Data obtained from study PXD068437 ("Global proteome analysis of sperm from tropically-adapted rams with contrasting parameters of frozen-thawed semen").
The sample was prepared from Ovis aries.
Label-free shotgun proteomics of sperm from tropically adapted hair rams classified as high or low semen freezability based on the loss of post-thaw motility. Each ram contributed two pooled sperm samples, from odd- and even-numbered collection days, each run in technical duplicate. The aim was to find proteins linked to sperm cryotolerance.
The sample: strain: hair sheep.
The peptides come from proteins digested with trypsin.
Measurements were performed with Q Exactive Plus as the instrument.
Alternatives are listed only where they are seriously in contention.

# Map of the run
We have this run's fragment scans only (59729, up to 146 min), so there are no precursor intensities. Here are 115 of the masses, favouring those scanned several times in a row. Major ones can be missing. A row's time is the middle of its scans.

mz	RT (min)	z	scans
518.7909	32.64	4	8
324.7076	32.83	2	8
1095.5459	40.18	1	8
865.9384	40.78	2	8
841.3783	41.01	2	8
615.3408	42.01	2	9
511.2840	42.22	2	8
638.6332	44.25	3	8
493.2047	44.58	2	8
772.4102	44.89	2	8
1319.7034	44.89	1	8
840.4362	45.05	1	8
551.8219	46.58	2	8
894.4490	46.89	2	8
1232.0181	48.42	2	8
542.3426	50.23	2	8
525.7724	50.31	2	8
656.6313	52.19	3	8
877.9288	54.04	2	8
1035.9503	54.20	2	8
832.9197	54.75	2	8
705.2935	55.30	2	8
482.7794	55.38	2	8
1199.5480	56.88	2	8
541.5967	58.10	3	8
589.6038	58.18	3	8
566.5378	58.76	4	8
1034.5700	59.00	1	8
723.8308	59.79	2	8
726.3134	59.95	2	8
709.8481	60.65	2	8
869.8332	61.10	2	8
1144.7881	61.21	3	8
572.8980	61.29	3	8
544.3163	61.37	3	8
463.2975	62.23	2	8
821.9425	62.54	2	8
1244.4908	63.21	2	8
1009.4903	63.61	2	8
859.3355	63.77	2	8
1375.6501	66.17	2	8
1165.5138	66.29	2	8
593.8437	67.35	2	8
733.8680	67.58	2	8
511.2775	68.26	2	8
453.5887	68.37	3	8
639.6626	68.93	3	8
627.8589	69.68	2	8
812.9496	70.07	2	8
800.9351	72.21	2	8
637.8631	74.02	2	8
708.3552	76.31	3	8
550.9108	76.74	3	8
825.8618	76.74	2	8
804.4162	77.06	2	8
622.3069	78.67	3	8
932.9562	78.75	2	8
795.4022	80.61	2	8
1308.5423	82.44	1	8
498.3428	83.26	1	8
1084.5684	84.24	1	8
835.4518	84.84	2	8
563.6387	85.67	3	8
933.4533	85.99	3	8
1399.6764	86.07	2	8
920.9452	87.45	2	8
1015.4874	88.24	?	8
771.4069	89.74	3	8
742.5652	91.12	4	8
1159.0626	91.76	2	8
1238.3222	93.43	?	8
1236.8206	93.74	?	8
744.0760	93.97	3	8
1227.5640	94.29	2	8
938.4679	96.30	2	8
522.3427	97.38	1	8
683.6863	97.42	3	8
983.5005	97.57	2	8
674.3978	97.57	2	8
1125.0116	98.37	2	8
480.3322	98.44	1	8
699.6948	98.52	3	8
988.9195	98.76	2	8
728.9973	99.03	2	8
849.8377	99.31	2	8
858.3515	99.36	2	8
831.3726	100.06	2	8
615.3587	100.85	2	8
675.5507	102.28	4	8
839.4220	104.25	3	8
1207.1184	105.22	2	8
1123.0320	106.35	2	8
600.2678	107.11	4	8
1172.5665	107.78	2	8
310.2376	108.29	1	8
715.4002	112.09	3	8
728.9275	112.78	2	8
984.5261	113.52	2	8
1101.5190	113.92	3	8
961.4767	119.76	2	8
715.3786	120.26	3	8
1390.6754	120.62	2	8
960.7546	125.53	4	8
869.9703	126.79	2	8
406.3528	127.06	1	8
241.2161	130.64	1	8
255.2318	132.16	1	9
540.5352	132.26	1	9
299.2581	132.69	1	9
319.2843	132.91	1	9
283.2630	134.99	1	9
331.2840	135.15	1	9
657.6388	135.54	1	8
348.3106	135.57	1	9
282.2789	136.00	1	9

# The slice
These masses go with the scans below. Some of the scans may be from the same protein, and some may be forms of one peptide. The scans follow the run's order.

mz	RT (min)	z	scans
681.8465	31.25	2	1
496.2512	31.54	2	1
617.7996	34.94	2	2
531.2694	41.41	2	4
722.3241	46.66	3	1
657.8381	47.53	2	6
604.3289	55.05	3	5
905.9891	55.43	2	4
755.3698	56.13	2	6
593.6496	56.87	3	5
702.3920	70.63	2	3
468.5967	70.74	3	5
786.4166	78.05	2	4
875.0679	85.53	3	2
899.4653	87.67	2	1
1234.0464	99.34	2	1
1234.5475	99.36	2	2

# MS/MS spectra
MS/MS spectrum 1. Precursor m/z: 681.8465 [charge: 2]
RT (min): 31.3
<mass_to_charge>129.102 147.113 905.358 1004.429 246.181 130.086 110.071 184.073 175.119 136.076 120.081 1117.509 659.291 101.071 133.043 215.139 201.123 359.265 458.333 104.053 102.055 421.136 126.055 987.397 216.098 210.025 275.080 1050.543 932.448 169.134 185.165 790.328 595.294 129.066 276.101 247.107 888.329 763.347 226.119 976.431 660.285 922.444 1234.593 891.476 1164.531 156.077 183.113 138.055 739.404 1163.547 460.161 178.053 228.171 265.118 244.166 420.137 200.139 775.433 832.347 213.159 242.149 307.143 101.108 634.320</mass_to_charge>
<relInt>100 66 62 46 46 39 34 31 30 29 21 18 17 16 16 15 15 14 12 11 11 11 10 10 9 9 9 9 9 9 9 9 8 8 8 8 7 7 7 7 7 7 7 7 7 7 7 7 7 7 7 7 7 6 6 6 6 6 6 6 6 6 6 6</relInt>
Best candidate: KANC(cam)NAMDVIVK - firm
Labelled peaks:
147.113  y1
246.181  y2
359.265  y3
458.333  y4
775.433  y7
1163.547  y10
1234.593  y11
200.139  b2
659.291  b6
790.328  b7
905.358  b8
1004.429  b9
1117.509  b10
129.102  y1-18
130.086  y1-17
228.171  y2-18
183.113  b2-17
888.329  b8-17
987.397  b9-17
101.108  a1
976.431  a9
185.165  int VI-28
213.159  int VI
275.080  int NC(cam)
460.161  int ANC(cam)N
104.053  Imm-M
133.043  Imm-C(cam)

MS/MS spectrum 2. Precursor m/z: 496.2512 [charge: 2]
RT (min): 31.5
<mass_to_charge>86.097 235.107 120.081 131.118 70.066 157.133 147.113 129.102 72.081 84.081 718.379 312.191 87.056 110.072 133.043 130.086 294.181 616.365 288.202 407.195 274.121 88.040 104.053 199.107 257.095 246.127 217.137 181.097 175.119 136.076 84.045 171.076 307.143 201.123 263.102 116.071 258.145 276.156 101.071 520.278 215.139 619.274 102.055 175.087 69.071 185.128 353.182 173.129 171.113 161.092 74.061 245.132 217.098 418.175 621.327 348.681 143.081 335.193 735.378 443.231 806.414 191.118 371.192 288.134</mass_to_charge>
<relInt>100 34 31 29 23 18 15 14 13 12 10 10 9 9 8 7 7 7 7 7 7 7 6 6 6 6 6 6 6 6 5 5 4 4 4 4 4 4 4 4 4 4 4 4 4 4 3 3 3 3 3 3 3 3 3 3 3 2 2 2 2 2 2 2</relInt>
Best candidate: IC(cam)PTLMEK - firm
Labelled peaks:
147.113  y1
276.156  y2
407.195  y3
520.278  y4
621.327  y5
718.379  y6
274.121  b2
129.102  y1-18
130.086  y1-17
258.145  y2-18
246.127  a2
294.181  int PTL-18
312.191  int PTL
443.231  int PTLM
70.066  Imm-P
74.061  Imm-T
84.045  Imm-E-18
84.081  Imm-K-17
86.097  Imm-L/I
102.055  Imm-E
104.053  Imm-M
133.043  Imm-C(cam)

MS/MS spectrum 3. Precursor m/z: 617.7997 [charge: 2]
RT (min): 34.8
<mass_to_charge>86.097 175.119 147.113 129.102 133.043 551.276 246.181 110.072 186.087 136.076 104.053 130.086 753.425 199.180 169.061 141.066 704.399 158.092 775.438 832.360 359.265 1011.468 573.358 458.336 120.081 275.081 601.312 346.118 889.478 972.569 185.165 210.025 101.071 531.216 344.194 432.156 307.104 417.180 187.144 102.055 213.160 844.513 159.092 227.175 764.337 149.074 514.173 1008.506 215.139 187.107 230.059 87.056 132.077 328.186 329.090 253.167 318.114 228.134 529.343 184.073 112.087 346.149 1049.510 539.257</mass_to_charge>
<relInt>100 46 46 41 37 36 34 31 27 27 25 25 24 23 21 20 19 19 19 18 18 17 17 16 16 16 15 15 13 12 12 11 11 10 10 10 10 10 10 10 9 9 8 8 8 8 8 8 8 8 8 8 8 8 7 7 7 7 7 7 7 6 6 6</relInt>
Compared with scan 1, this peptide measures about 128.09 Da lighter. Recurring here: scan 1's y1, y2, y3, y4 and y7.
Best candidate: ANC(cam)NAMDVIVK - firm
Labelled peaks:
147.113  y1
246.181  y2
359.265  y3
458.336  y4
573.358  y5
704.399  y6
775.438  y7
889.478  y8
1049.510  y9
186.087  b2
346.118  b3
129.102  y1-18
130.086  y1-17
344.194  y6-17^2+
169.061  b2-17
329.090  b3-17
514.173  b5-17
158.092  a2
185.165  int VI-28
213.160  int VI
275.081  int NC(cam)
318.114  int AMD
328.186  int DVI
417.180  int AMDV
432.156  int NAMD
86.097  Imm-L/I
87.056  Imm-N
104.053  Imm-M
133.043  Imm-C(cam)

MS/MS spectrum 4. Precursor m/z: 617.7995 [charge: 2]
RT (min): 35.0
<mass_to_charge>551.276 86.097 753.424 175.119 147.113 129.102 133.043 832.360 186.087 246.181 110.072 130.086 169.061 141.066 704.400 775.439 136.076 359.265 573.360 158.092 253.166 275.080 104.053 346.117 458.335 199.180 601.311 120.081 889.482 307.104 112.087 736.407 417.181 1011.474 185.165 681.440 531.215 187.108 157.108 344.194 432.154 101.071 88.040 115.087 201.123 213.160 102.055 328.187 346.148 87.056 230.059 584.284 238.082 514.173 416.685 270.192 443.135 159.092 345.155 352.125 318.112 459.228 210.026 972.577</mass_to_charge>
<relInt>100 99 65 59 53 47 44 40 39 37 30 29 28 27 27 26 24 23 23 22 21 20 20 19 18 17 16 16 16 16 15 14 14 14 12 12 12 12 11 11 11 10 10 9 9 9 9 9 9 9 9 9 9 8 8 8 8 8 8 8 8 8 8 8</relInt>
Same precursor as scan 3 and at about the same time. The peaks in common include scan 3's y1, y2, y3, y4, y5, y6, y7 and y8.
Best candidate: ANC(cam)NAMDVIVK - firm
Labelled peaks:
147.113  y1
246.181  y2
359.265  y3
458.335  y4
573.360  y5
704.400  y6
775.439  y7
889.482  y8
186.087  b2
346.117  b3
129.102  y1-18
130.086  y1-17
344.194  y6-17^2+
169.061  b2-17
443.135  b4-17
514.173  b5-17
158.092  a2
318.112  int AMD
328.187  int DVI
417.181  int AMDV
432.154  int NAMD
459.228  int MDVI
86.097  Imm-L/I
87.056  Imm-N
88.040  Imm-D
104.053  Imm-M
133.043  Imm-C(cam)

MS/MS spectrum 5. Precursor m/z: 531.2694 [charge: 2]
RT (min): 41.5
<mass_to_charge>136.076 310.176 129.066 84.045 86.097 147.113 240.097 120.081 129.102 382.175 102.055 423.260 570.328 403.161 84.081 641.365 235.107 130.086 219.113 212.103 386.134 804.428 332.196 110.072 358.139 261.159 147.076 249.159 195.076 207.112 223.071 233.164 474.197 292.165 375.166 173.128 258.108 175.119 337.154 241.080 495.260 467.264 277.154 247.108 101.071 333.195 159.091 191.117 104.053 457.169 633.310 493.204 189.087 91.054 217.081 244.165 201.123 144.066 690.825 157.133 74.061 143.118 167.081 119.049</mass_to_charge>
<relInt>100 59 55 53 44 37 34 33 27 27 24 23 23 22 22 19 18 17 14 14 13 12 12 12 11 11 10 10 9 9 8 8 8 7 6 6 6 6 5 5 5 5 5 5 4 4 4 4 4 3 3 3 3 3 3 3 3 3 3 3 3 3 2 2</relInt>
Best candidate: EQYAFLYK - firm
Labelled peaks:
147.113  y1
310.176  y2
423.260  y3
570.328  y4
641.365  y5
804.428  y6
258.108  b2
129.102  y1-18
130.086  y1-17
292.165  y2-18
277.154  y4-17^2+
240.097  b2-18
241.080  b2-17
403.161  b3-18
474.197  b4-18
102.055  a1
191.117  int AF-28
207.112  int YA-28
219.113  int AF
233.164  int FL-28
235.107  int YA
261.159  int FL
332.196  int AFL
382.175  int YAF
495.260  int YAFL
84.045  Imm-E-18
84.081  Imm-K-17
86.097  Imm-L/I
101.071  Imm-Q
120.081  Imm-F
136.076  Imm-Y

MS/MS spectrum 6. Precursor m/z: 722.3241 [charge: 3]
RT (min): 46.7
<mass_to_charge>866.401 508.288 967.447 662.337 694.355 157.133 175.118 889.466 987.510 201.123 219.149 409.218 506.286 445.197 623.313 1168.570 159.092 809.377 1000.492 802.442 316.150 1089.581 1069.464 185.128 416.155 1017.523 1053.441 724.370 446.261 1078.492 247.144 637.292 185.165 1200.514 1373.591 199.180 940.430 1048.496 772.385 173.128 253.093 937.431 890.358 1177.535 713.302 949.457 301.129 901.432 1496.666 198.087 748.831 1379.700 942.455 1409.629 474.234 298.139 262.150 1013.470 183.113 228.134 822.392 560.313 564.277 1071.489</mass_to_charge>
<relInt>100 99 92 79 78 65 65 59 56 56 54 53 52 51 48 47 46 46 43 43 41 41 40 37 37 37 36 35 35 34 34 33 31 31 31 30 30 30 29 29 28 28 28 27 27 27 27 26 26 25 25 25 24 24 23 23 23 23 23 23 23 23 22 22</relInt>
Best candidate: QSYLYHDYQTGDADVFSR - firm
Labelled peaks:
175.118  y1
262.150  y2
409.218  y3
508.288  y4
623.313  y5
694.355  y6
809.377  y7
866.401  y8
967.447  y9
1373.591  y12
198.087  b2-18
474.234  b4-18
637.292  b5-18
890.358  b7-17
445.197  b7-18^2+
416.155  int YHD

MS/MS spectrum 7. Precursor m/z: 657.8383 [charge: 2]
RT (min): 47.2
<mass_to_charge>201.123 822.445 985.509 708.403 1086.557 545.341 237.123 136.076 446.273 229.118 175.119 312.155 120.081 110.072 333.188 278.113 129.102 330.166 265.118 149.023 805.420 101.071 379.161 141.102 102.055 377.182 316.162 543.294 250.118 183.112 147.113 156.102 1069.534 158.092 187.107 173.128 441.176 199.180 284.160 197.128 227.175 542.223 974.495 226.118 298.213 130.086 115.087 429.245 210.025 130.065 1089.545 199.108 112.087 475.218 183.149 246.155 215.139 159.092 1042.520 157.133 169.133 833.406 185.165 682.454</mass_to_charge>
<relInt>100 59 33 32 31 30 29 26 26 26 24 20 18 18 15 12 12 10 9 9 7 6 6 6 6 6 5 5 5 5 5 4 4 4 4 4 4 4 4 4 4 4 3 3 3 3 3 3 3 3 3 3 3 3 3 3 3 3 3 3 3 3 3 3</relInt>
Best candidate: DITYNYVISAR - firm
Labelled peaks:
175.119  y1
246.155  y2
333.188  y3
446.273  y4
545.341  y5
708.403  y6
822.445  y7
985.509  y8
1086.557  y9
229.118  b2
330.166  b3
158.092  y1-17
316.162  y3-17
429.245  y4-17
805.420  y7-17
312.155  b3-18
475.218  b4-18
201.123  a2
197.128  int IT-18
215.139  int IT
237.123  int TY-28
250.118  int YN-28
265.118  int TY
278.113  int YN
377.182  int NYV
379.161  int TYN
441.176  int YNY
542.223  int TYNY
112.087  Imm-R-17
136.076  Imm-Y

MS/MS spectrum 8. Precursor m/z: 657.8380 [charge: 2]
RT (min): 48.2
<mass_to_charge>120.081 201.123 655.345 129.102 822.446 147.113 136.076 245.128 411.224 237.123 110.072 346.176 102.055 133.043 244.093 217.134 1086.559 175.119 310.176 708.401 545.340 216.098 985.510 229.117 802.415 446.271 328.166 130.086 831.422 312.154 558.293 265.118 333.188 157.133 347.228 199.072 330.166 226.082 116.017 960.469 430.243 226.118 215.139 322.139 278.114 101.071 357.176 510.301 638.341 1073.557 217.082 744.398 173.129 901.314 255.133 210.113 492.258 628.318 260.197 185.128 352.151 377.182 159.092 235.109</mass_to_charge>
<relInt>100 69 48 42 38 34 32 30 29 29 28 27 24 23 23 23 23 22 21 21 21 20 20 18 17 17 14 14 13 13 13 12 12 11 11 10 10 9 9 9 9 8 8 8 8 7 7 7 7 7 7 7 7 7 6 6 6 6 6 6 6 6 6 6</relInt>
The same precursor as scan 7. Shared peaks include scan 7's y1, y3, y4, y5, y6, y7, y8 and y9.
Best candidate: DITYNYVISAR - firm
Labelled peaks:
175.119  y1
333.188  y3
446.271  y4
545.340  y5
708.401  y6
822.446  y7
985.510  y8
1086.559  y9
229.117  b2
330.166  b3
312.154  b3-18
201.123  a2
377.182  int NYV
136.076  Imm-Y

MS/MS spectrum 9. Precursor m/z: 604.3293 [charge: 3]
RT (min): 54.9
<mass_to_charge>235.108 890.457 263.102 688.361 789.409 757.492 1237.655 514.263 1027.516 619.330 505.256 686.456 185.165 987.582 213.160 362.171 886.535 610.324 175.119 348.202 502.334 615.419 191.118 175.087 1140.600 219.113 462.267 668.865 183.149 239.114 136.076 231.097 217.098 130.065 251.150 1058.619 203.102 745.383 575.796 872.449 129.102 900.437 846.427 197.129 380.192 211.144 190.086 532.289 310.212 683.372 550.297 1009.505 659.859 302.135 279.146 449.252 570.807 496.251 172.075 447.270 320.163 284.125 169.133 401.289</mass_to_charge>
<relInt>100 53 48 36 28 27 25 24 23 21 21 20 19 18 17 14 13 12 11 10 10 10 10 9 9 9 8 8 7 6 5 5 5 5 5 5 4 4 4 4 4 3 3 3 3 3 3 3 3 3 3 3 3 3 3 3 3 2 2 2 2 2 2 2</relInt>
Best candidate: DFVIVPLHTTPETSVR - firm
Labelled peaks:
175.119  y1
462.267  y4
688.361  y6
789.409  y7
890.457  y8
1027.516  y9
514.263  y9^2+
1140.600  y10
570.807  y10^2+
1237.655  y11
619.330  y11^2+
668.865  y12^2+
263.102  b2
362.171  b3
872.449  y8-18
1009.505  y9-18
505.256  y9-18^2+
610.324  y11-18^2+
659.859  y12-18^2+
235.108  a2
169.133  int VP-28
183.149  int PL-28
185.165  int VI-28
197.129  int VP
203.102  int TT
211.144  int PL
213.160  int VI
231.097  int ET
239.114  int HT
251.150  int LH
310.212  int IVP
348.202  int PLH
447.270  int VPLH
449.252  int PLHT
550.297  int PLHTT
Probable second peptide in the scan: FATEAAITILR (2+, m/z 603.35): b2 219.113, b3 320.163, y3 401.289, y4 502.334, y5 615.419, y6 686.456, y7 757.492, y8 886.535, y9 987.582, y10 1058.619

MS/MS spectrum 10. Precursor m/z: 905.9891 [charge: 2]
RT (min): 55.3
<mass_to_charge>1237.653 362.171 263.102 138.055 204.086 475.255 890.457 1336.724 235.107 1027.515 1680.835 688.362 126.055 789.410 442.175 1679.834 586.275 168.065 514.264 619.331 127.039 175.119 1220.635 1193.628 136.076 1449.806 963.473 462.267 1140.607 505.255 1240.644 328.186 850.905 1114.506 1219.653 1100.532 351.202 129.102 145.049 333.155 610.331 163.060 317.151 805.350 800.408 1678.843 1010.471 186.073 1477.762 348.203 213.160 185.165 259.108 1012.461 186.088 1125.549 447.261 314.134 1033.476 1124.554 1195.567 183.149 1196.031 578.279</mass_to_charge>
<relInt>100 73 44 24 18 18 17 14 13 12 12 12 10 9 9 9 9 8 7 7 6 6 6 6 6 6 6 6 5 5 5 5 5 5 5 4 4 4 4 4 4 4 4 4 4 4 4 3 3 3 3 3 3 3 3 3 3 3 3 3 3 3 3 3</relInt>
Same neutral mass as scan 9, in a different charge state and at about the same time. Shared peaks include that scan's y6, y7, y8, y9, y9^2+, y10, y11 and y11^2+.
Best candidate: DFVIVPLHTTPETSVR - firm
Labelled peaks:
175.119  y1
462.267  y4
688.362  y6
789.410  y7
890.457  y8
1027.515  y9
514.264  y9^2+
1140.607  y10
1237.653  y11
619.331  y11^2+
1336.724  y12
1449.806  y13
263.102  b2
362.171  b3
475.255  b4
505.255  y9-18^2+
1219.653  y11-18
1220.635  y11-17
610.331  y11-18^2+
235.107  a2
447.261  a4
185.165  int VI-28
213.160  int VI
348.203  int PLH

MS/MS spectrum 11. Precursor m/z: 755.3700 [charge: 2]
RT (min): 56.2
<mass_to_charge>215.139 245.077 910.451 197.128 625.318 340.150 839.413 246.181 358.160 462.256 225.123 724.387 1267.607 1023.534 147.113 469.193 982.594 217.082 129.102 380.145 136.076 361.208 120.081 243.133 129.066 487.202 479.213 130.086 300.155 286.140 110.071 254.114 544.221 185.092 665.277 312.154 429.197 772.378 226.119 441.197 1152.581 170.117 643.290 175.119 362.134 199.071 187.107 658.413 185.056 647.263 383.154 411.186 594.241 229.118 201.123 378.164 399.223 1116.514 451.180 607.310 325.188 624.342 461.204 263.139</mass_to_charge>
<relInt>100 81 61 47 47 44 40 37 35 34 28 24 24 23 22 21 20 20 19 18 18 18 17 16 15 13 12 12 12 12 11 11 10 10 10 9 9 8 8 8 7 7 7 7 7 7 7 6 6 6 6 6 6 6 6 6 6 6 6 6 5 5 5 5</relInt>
Best candidate: EIDELADVYTDVK - firm
Labelled peaks:
147.113  y1
246.181  y2
361.208  y3
462.256  y4
625.318  y5
724.387  y6
839.413  y7
910.451  y8
1023.534  y9
1152.581  y10
1267.607  y11
243.133  b2
358.160  b3
487.202  b4
129.102  y1-18
130.086  y1-17
607.310  y5-18
225.123  b2-18
340.150  b3-18
469.193  b4-18
215.139  a2
199.071  int TD-18
201.123  int ID-28
217.082  int TD
229.118  int ID
245.077  int DE
263.139  int VY
286.140  int ADV
300.155  int LAD
362.134  int YTD-18
378.164  int DVY
380.145  int YTD
399.223  int LADV
429.197  int DELA
479.213  int DVYT
136.076  Imm-Y

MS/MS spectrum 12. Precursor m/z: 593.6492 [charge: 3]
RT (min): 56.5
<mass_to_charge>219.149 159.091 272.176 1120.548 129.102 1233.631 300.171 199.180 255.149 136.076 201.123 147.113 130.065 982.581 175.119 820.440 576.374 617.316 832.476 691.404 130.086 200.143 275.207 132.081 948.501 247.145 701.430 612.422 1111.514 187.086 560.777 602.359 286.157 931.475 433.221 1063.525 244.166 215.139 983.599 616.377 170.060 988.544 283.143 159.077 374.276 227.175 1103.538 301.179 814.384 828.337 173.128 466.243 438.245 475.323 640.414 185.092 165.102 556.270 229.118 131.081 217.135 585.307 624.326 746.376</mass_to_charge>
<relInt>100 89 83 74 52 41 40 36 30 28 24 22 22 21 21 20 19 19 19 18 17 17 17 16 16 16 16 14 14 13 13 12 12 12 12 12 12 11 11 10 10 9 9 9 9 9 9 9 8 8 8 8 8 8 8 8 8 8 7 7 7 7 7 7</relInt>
Best candidate: FVWLIGDQEDTTVKK - firm
Labelled peaks:
147.113  y1
275.207  y2
374.276  y3
475.323  y4
576.374  y5
691.404  y6
820.440  y7
948.501  y8
1063.525  y9
1120.548  y10
560.777  y10^2+
1233.631  y11
617.316  y11^2+
247.145  b2
433.221  b3
129.102  y1-18
130.086  y1-17
931.475  y8-17
466.243  y8-17^2+
219.149  a2
173.128  int TV-28
199.180  int LI-28
201.123  int TV
227.175  int LI
272.176  int WL-28
286.157  int VW
300.171  int WL
159.091  Imm-W

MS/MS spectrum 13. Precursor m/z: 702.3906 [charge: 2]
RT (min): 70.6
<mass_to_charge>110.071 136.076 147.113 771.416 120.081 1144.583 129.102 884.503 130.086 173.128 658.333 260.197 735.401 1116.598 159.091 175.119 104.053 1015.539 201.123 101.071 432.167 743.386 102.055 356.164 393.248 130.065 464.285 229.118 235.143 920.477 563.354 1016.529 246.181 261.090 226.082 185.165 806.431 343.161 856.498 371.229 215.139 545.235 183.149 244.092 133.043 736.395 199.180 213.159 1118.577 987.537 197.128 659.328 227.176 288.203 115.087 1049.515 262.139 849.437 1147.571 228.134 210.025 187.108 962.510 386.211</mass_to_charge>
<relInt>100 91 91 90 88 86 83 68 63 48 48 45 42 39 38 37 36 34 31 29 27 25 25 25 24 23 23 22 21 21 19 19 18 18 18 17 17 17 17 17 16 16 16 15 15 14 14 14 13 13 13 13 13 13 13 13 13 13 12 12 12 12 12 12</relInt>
Best candidate: RC(cam)DIILLMEIK - firm
Labelled peaks:
147.113  y1
260.197  y2
432.167  b3
658.333  b5
771.416  b6
386.211  b6^2+
884.503  b7
1015.539  b8
1144.583  b9
129.102  y1-18
130.086  y1-17
371.229  y3-18
102.055  Imm-E
104.053  Imm-M
133.043  Imm-C(cam)

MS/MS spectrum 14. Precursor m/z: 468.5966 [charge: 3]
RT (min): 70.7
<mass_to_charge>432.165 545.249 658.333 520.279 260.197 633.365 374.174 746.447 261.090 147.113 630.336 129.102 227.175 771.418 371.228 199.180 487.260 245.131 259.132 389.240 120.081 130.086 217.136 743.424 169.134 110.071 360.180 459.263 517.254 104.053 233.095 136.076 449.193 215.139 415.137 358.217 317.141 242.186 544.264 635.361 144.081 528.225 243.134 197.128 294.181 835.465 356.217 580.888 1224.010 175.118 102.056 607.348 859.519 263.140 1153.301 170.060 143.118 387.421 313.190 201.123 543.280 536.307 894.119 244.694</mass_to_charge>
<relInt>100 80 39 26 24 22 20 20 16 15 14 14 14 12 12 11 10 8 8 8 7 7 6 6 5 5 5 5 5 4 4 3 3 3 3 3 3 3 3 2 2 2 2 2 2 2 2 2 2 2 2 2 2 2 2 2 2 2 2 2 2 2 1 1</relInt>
Same neutral mass as scan 13, at another charge and at about the same time. The peaks in common include that scan's b3, b5, b6, y1 and y2.
Best candidate: RC(cam)DIILLMEIK - firm
Labelled peaks:
147.113  y1
260.197  y2
389.240  y3
520.279  y4
633.365  y5
746.447  y6
317.141  b2
432.165  b3
545.249  b4
658.333  b5
771.418  b6
129.102  y1-18
130.086  y1-17
242.186  y2-18
371.228  y3-18
415.137  b3-17
528.225  b4-17
517.254  a4
630.336  a5
743.424  a6
199.180  int II-28
215.139  int EI-28
217.136  int LM-28
227.175  int II
233.095  int ME-28
243.134  int EI
245.131  int LM
261.090  int ME
358.217  int LLM
374.174  int LME
487.260  int LLME
102.056  Imm-E
104.053  Imm-M

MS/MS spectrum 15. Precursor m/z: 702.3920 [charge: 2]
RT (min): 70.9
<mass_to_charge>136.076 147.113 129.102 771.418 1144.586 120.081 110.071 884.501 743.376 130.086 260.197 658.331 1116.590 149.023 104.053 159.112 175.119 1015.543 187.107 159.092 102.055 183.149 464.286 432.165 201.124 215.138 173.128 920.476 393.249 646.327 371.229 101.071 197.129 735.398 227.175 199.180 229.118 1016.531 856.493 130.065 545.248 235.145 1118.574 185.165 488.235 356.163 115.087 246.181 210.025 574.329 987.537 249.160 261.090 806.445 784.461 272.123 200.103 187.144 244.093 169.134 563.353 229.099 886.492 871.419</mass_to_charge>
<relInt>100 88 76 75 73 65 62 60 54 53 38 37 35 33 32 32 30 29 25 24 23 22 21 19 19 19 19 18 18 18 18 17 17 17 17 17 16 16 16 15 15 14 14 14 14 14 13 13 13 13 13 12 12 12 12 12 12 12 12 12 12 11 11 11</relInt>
Same neutral mass as scan 14, in a different charge state and at about the same time. The peaks in common include that scan's b3, b4, b5, b6, y1 and y2.
Best candidate: RC(cam)DIILLMEIK - firm
Labelled peaks:
147.113  y1
260.197  y2
432.165  b3
545.248  b4
658.331  b5
771.418  b6
884.501  b7
1015.543  b8
1144.586  b9
129.102  y1-18
130.086  y1-17
371.229  y3-18
1116.590  a9
102.055  Imm-E
104.053  Imm-M

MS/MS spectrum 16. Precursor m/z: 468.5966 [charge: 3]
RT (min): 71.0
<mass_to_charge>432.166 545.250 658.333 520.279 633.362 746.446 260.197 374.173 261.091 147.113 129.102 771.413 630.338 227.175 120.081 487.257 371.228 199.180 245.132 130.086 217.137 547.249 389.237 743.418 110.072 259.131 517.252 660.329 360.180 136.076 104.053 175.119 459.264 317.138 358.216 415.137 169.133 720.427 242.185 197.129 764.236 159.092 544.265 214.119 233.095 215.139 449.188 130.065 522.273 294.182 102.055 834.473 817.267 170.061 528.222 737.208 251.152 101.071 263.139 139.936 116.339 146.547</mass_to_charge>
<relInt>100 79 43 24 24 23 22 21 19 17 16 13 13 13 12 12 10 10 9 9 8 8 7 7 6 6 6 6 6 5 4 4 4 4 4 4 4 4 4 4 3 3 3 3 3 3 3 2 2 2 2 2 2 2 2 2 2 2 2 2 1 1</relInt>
Same precursor as scan 14 and at about the same time. The peaks in common include that scan's b5, b6, y1, y2, y3, y4, y5 and y6.
Best candidate: RC(cam)DIILLMEIK - firm
Labelled peaks:
147.113  y1
260.197  y2
389.237  y3
520.279  y4
633.362  y5
746.446  y6
317.138  b2
432.166  b3
545.250  b4
658.333  b5
771.413  b6
129.102  y1-18
130.086  y1-17
242.185  y2-18
371.228  y3-18
415.137  b3-17
528.222  b4-17
517.252  a4
630.338  a5
743.418  a6
199.180  int II-28
217.137  int LM-28
227.175  int II
233.095  int ME-28
245.132  int LM
261.091  int ME
358.216  int LLM
374.173  int LME
487.257  int LLME
102.055  Imm-E
104.053  Imm-M

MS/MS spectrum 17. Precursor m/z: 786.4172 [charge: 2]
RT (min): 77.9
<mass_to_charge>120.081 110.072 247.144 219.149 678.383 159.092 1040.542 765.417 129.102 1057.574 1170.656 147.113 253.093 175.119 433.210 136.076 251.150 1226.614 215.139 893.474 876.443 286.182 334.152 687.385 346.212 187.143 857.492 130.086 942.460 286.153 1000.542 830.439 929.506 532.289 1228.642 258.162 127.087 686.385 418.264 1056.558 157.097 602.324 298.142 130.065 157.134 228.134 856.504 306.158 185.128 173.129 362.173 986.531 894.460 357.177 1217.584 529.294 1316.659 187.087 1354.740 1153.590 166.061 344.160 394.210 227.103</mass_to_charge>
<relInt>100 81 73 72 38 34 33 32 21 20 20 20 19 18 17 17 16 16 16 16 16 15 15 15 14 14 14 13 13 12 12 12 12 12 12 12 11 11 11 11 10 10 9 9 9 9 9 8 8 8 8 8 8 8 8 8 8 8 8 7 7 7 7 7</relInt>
Best candidate: FVVWFQSPYTAVK - firm
Labelled peaks:
147.113  y1
418.264  y4
678.383  y6
765.417  y7
893.474  y8
1040.542  y9
1226.614  y10
247.144  b2
346.212  b3
532.289  b4
894.460  b7
129.102  y1-18
130.086  y1-17
876.443  b7-18
219.149  a2
258.162  int VW-28
286.153  int VW
306.158  int WF-28
334.152  int WF
344.160  int PYT-18
362.173  int PYT
433.210  int PYTA
120.081  Imm-F
136.076  Imm-Y
159.092  Imm-W

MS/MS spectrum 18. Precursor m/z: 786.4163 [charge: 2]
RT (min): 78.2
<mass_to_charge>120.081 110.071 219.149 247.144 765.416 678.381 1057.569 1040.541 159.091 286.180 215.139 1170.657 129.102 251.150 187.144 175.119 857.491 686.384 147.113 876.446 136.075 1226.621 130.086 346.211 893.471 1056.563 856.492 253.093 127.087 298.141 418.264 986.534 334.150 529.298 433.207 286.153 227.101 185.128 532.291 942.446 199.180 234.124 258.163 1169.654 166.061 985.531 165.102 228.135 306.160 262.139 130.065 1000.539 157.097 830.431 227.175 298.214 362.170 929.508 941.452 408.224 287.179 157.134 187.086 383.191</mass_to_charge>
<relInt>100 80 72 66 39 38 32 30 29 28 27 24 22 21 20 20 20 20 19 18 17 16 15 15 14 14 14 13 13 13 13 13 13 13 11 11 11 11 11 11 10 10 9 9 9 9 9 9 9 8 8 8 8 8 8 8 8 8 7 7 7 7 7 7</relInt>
Same precursor as scan 17 and at about the same time. The peaks in common include scan 17's b4, y1, y4, y6, y7, y8, y9 and y10.
Best candidate: FVVWFQSPYTAVK - firm
Labelled peaks:
147.113  y1
418.264  y4
678.381  y6
765.416  y7
893.471  y8
1040.541  y9
1226.621  y10
247.144  b2
346.211  b3
532.291  b4
129.102  y1-18
130.086  y1-17
876.446  b7-18
219.149  a2
286.153  int VW
362.170  int PYT
433.207  int PYTA
120.081  Imm-F
136.075  Imm-Y
159.091  Imm-W

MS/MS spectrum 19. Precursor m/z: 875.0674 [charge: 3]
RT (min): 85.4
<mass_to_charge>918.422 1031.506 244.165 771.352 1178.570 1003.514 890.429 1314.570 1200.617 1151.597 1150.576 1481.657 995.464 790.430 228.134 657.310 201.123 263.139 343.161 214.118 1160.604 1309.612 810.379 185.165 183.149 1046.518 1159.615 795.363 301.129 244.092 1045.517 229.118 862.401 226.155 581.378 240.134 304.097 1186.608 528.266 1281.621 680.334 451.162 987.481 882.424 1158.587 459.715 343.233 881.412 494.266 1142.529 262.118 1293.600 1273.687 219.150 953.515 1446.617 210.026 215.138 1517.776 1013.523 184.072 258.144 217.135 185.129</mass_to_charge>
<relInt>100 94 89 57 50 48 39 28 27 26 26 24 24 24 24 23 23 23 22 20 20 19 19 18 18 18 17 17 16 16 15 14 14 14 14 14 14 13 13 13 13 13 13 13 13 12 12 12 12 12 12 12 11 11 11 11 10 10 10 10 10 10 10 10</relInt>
Best candidate: RWNAENFIFMGDFNAGC(cam)SYVPK - firm
Labelled peaks:
244.165  y2
343.233  y3
810.379  y7
881.412  y8
995.464  y9
1142.529  y10
1314.570  y12
229.118  b3^2+
528.266  b4
657.310  b5
771.352  b6
918.422  b7
459.715  b7^2+
1031.506  b8
1178.570  b9
1309.612  b10
1481.657  b12
226.155  y2-18
890.429  a7
1003.514  a8
1150.576  a9
1281.621  a10
244.092  int EN
262.118  int NF
263.139  int YV
301.129  int WN
304.097  int MGD
451.162  int FMGD
882.424  y8 isotope

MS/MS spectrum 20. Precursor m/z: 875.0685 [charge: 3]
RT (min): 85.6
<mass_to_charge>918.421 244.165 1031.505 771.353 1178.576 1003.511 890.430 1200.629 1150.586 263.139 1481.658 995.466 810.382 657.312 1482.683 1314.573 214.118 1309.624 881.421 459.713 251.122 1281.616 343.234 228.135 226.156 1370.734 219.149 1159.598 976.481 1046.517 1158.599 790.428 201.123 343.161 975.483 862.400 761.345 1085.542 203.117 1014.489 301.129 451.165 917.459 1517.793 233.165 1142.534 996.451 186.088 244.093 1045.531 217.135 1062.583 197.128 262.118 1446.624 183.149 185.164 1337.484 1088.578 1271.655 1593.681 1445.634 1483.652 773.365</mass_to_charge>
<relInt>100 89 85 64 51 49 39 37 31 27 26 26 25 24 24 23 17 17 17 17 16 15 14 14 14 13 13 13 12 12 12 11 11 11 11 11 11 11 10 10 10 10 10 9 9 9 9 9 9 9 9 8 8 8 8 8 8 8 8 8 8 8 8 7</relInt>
The same precursor as scan 19 and at about the same time. The peaks in common include that scan's b12, y2, y3, y7, y8, y9, y10 and y12.
Best candidate: RWNAENFIFMGDFNAGC(cam)SYVPK - firm
Labelled peaks:
244.165  y2
343.234  y3
810.382  y7
881.421  y8
995.466  y9
1142.534  y10
1314.573  y12
1445.634  y13
657.312  b5
771.353  b6
918.421  b7
459.713  b7^2+
1031.505  b8
1178.576  b9
1309.624  b10
1481.658  b12
226.156  y2-18
1014.489  b8-17
890.430  a7
1003.511  a8
1150.586  a9
1281.616  a10
186.088  int NA
197.128  int VP
244.093  int EN
262.118  int NF
263.139  int YV
301.129  int WN
451.165  int FMGD

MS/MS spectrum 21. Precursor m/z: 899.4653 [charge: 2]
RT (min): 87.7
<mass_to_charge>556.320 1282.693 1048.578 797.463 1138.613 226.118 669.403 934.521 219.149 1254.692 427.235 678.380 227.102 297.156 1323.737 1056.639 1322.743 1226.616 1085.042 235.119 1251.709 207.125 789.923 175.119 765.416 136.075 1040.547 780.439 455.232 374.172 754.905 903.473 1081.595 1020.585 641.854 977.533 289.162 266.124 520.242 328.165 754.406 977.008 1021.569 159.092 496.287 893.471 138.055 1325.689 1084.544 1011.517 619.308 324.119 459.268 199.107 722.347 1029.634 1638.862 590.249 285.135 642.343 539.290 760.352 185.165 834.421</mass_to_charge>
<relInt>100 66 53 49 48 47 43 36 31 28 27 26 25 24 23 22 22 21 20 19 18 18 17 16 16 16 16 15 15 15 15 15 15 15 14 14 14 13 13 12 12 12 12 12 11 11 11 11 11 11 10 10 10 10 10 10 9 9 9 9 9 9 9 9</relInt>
Compared with scan 17, the neutral mass is about 226.10 Da heavier. The peaks in common include that scan's y6, y7, y8, y9 and y10.
Best candidate: EPFVVWFQSPYTAVK - firm
Labelled peaks:
678.380  y6
765.416  y7
893.471  y8
1040.547  y9
1226.616  y10
1325.689  y11
227.102  b2
374.172  b3
455.232  b4-18
199.107  a2
136.075  Imm-Y
159.092  Imm-W

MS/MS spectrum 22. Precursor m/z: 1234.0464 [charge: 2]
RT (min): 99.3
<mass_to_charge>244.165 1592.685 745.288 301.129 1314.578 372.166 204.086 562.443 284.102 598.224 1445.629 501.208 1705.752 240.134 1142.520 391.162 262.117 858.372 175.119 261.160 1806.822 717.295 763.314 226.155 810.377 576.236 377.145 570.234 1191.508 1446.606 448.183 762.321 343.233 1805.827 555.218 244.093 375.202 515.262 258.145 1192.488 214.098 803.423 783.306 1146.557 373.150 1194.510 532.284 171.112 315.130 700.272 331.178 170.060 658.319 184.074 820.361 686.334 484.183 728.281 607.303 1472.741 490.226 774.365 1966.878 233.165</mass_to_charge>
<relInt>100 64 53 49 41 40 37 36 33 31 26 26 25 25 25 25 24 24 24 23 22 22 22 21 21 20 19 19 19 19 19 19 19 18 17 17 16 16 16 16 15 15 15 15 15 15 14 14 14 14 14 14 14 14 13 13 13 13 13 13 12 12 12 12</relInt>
Compared with scan 19, this peptide measures about 156.10 Da lighter. The peaks in common include that scan's y2, y3, y7, y10 and y12. Moved by the same mass: scan 19's b4 to 372.166 (b3 here), b5 to 501.208 (b4 here), b7 to 762.321 (b6 here).
Best candidate: WNAENFIFMGDFNAGC(cam)SYVPK - firm
Labelled peaks:
244.165  y2
343.233  y3
810.377  y7
1142.520  y10
1314.578  y12
1445.629  y13
1592.685  y14
1705.752  y15
1966.878  y17
301.129  b2
372.166  b3
501.208  b4
762.321  b6
226.155  y2-18
284.102  b2-17
484.183  b4-17
598.224  b5-17
745.288  b6-17
858.372  b7-17
233.165  int FI-28
244.093  int EN
261.160  int FI
262.117  int NF
315.130  int NAE
373.150  int ENF-18
375.202  int NFI
377.145  int DFN
391.162  int ENF
448.183  int DFNA

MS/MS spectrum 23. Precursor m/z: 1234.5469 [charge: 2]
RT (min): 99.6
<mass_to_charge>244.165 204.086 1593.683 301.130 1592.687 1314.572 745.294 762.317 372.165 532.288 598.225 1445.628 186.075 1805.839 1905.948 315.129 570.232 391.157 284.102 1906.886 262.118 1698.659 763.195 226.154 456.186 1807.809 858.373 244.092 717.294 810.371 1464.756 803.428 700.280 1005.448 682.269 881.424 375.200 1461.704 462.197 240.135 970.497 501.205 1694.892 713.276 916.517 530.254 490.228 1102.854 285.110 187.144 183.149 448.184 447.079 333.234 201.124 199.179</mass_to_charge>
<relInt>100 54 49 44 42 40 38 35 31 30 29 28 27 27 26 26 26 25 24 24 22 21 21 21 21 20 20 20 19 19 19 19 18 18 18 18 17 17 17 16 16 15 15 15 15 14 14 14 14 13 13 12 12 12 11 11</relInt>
Best candidate: WNAENFIFMGDFNAGC(cam)SYVPK at M+1 - firm
Labelled peaks:
244.165  y2
810.371  y7
881.424  y8
1314.572  y12
1445.628  y13
1592.687  y14
301.130  b2
372.165  b3
501.205  b4
762.317  b6
226.154  y2-18
284.102  b2-17
598.225  b5-17
745.294  b6-17
858.373  b7-17
1005.448  b8-17
315.129  int NAE
375.200  int NFI
391.157  int ENF
448.184  int DFNA
462.197  int AENF
1593.683  y14 isotope

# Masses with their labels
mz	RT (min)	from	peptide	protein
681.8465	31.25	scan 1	KANC(cam)NAMDVIVK	Deoxyribonuclease (A0A835ZPX0)
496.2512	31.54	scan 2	IC(cam)PTLMEK	Deoxyribonuclease (A0A835ZPX0)
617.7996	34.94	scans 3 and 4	ANC(cam)NAMDVIVK	Deoxyribonuclease (A0A835ZPX0)
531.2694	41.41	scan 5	EQYAFLYK	Deoxyribonuclease (A0A835ZPX0)
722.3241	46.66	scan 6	QSYLYHDYQTGDADVFSR	Deoxyribonuclease (A0A835ZPX0)
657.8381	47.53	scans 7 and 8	DITYNYVISAR	Deoxyribonuclease (A0A835ZPX0)
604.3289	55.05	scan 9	DFVIVPLHTTPETSVR	Deoxyribonuclease (A0A835ZPX0)
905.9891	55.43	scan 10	DFVIVPLHTTPETSVR	Deoxyribonuclease (A0A835ZPX0)
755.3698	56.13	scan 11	EIDELADVYTDVK	Deoxyribonuclease (A0A835ZPX0)
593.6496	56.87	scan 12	FVWLIGDQEDTTVKK	Deoxyribonuclease (A0A835ZPX0)
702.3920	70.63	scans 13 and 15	RC(cam)DIILLMEIK	Deoxyribonuclease (A0A835ZPX0)
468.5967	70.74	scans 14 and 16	RC(cam)DIILLMEIK	Deoxyribonuclease (A0A835ZPX0)
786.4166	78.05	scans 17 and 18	FVVWFQSPYTAVK	Deoxyribonuclease (A0A835ZPX0)
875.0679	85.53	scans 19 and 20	RWNAENFIFMGDFNAGC(cam)SYVPK	Deoxyribonuclease (A0A835ZPX0)
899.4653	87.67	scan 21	EPFVVWFQSPYTAVK	Deoxyribonuclease (A0A835ZPX0)
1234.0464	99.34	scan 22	WNAENFIFMGDFNAGC(cam)SYVPK	Deoxyribonuclease (A0A835ZPX0)
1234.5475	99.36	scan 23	WNAENFIFMGDFNAGC(cam)SYVPK at M+1	Deoxyribonuclease (A0A835ZPX0)

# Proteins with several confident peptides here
- Scans 1, 2, 3, 4, 5, 6, 7, 8, 9, 10, 11, 12, 13, 14, 15, 16, 17, 18, 19, 20, 21, 22 and 23: 14 peptides of Deoxyribonuclease (JEQ12_008360, A0A835ZPX0). These scans cover residues 36-47, 51-61, 67-74, 82-92, 100-107, 115-176, 178-199 and 213-227 of its 305 residues.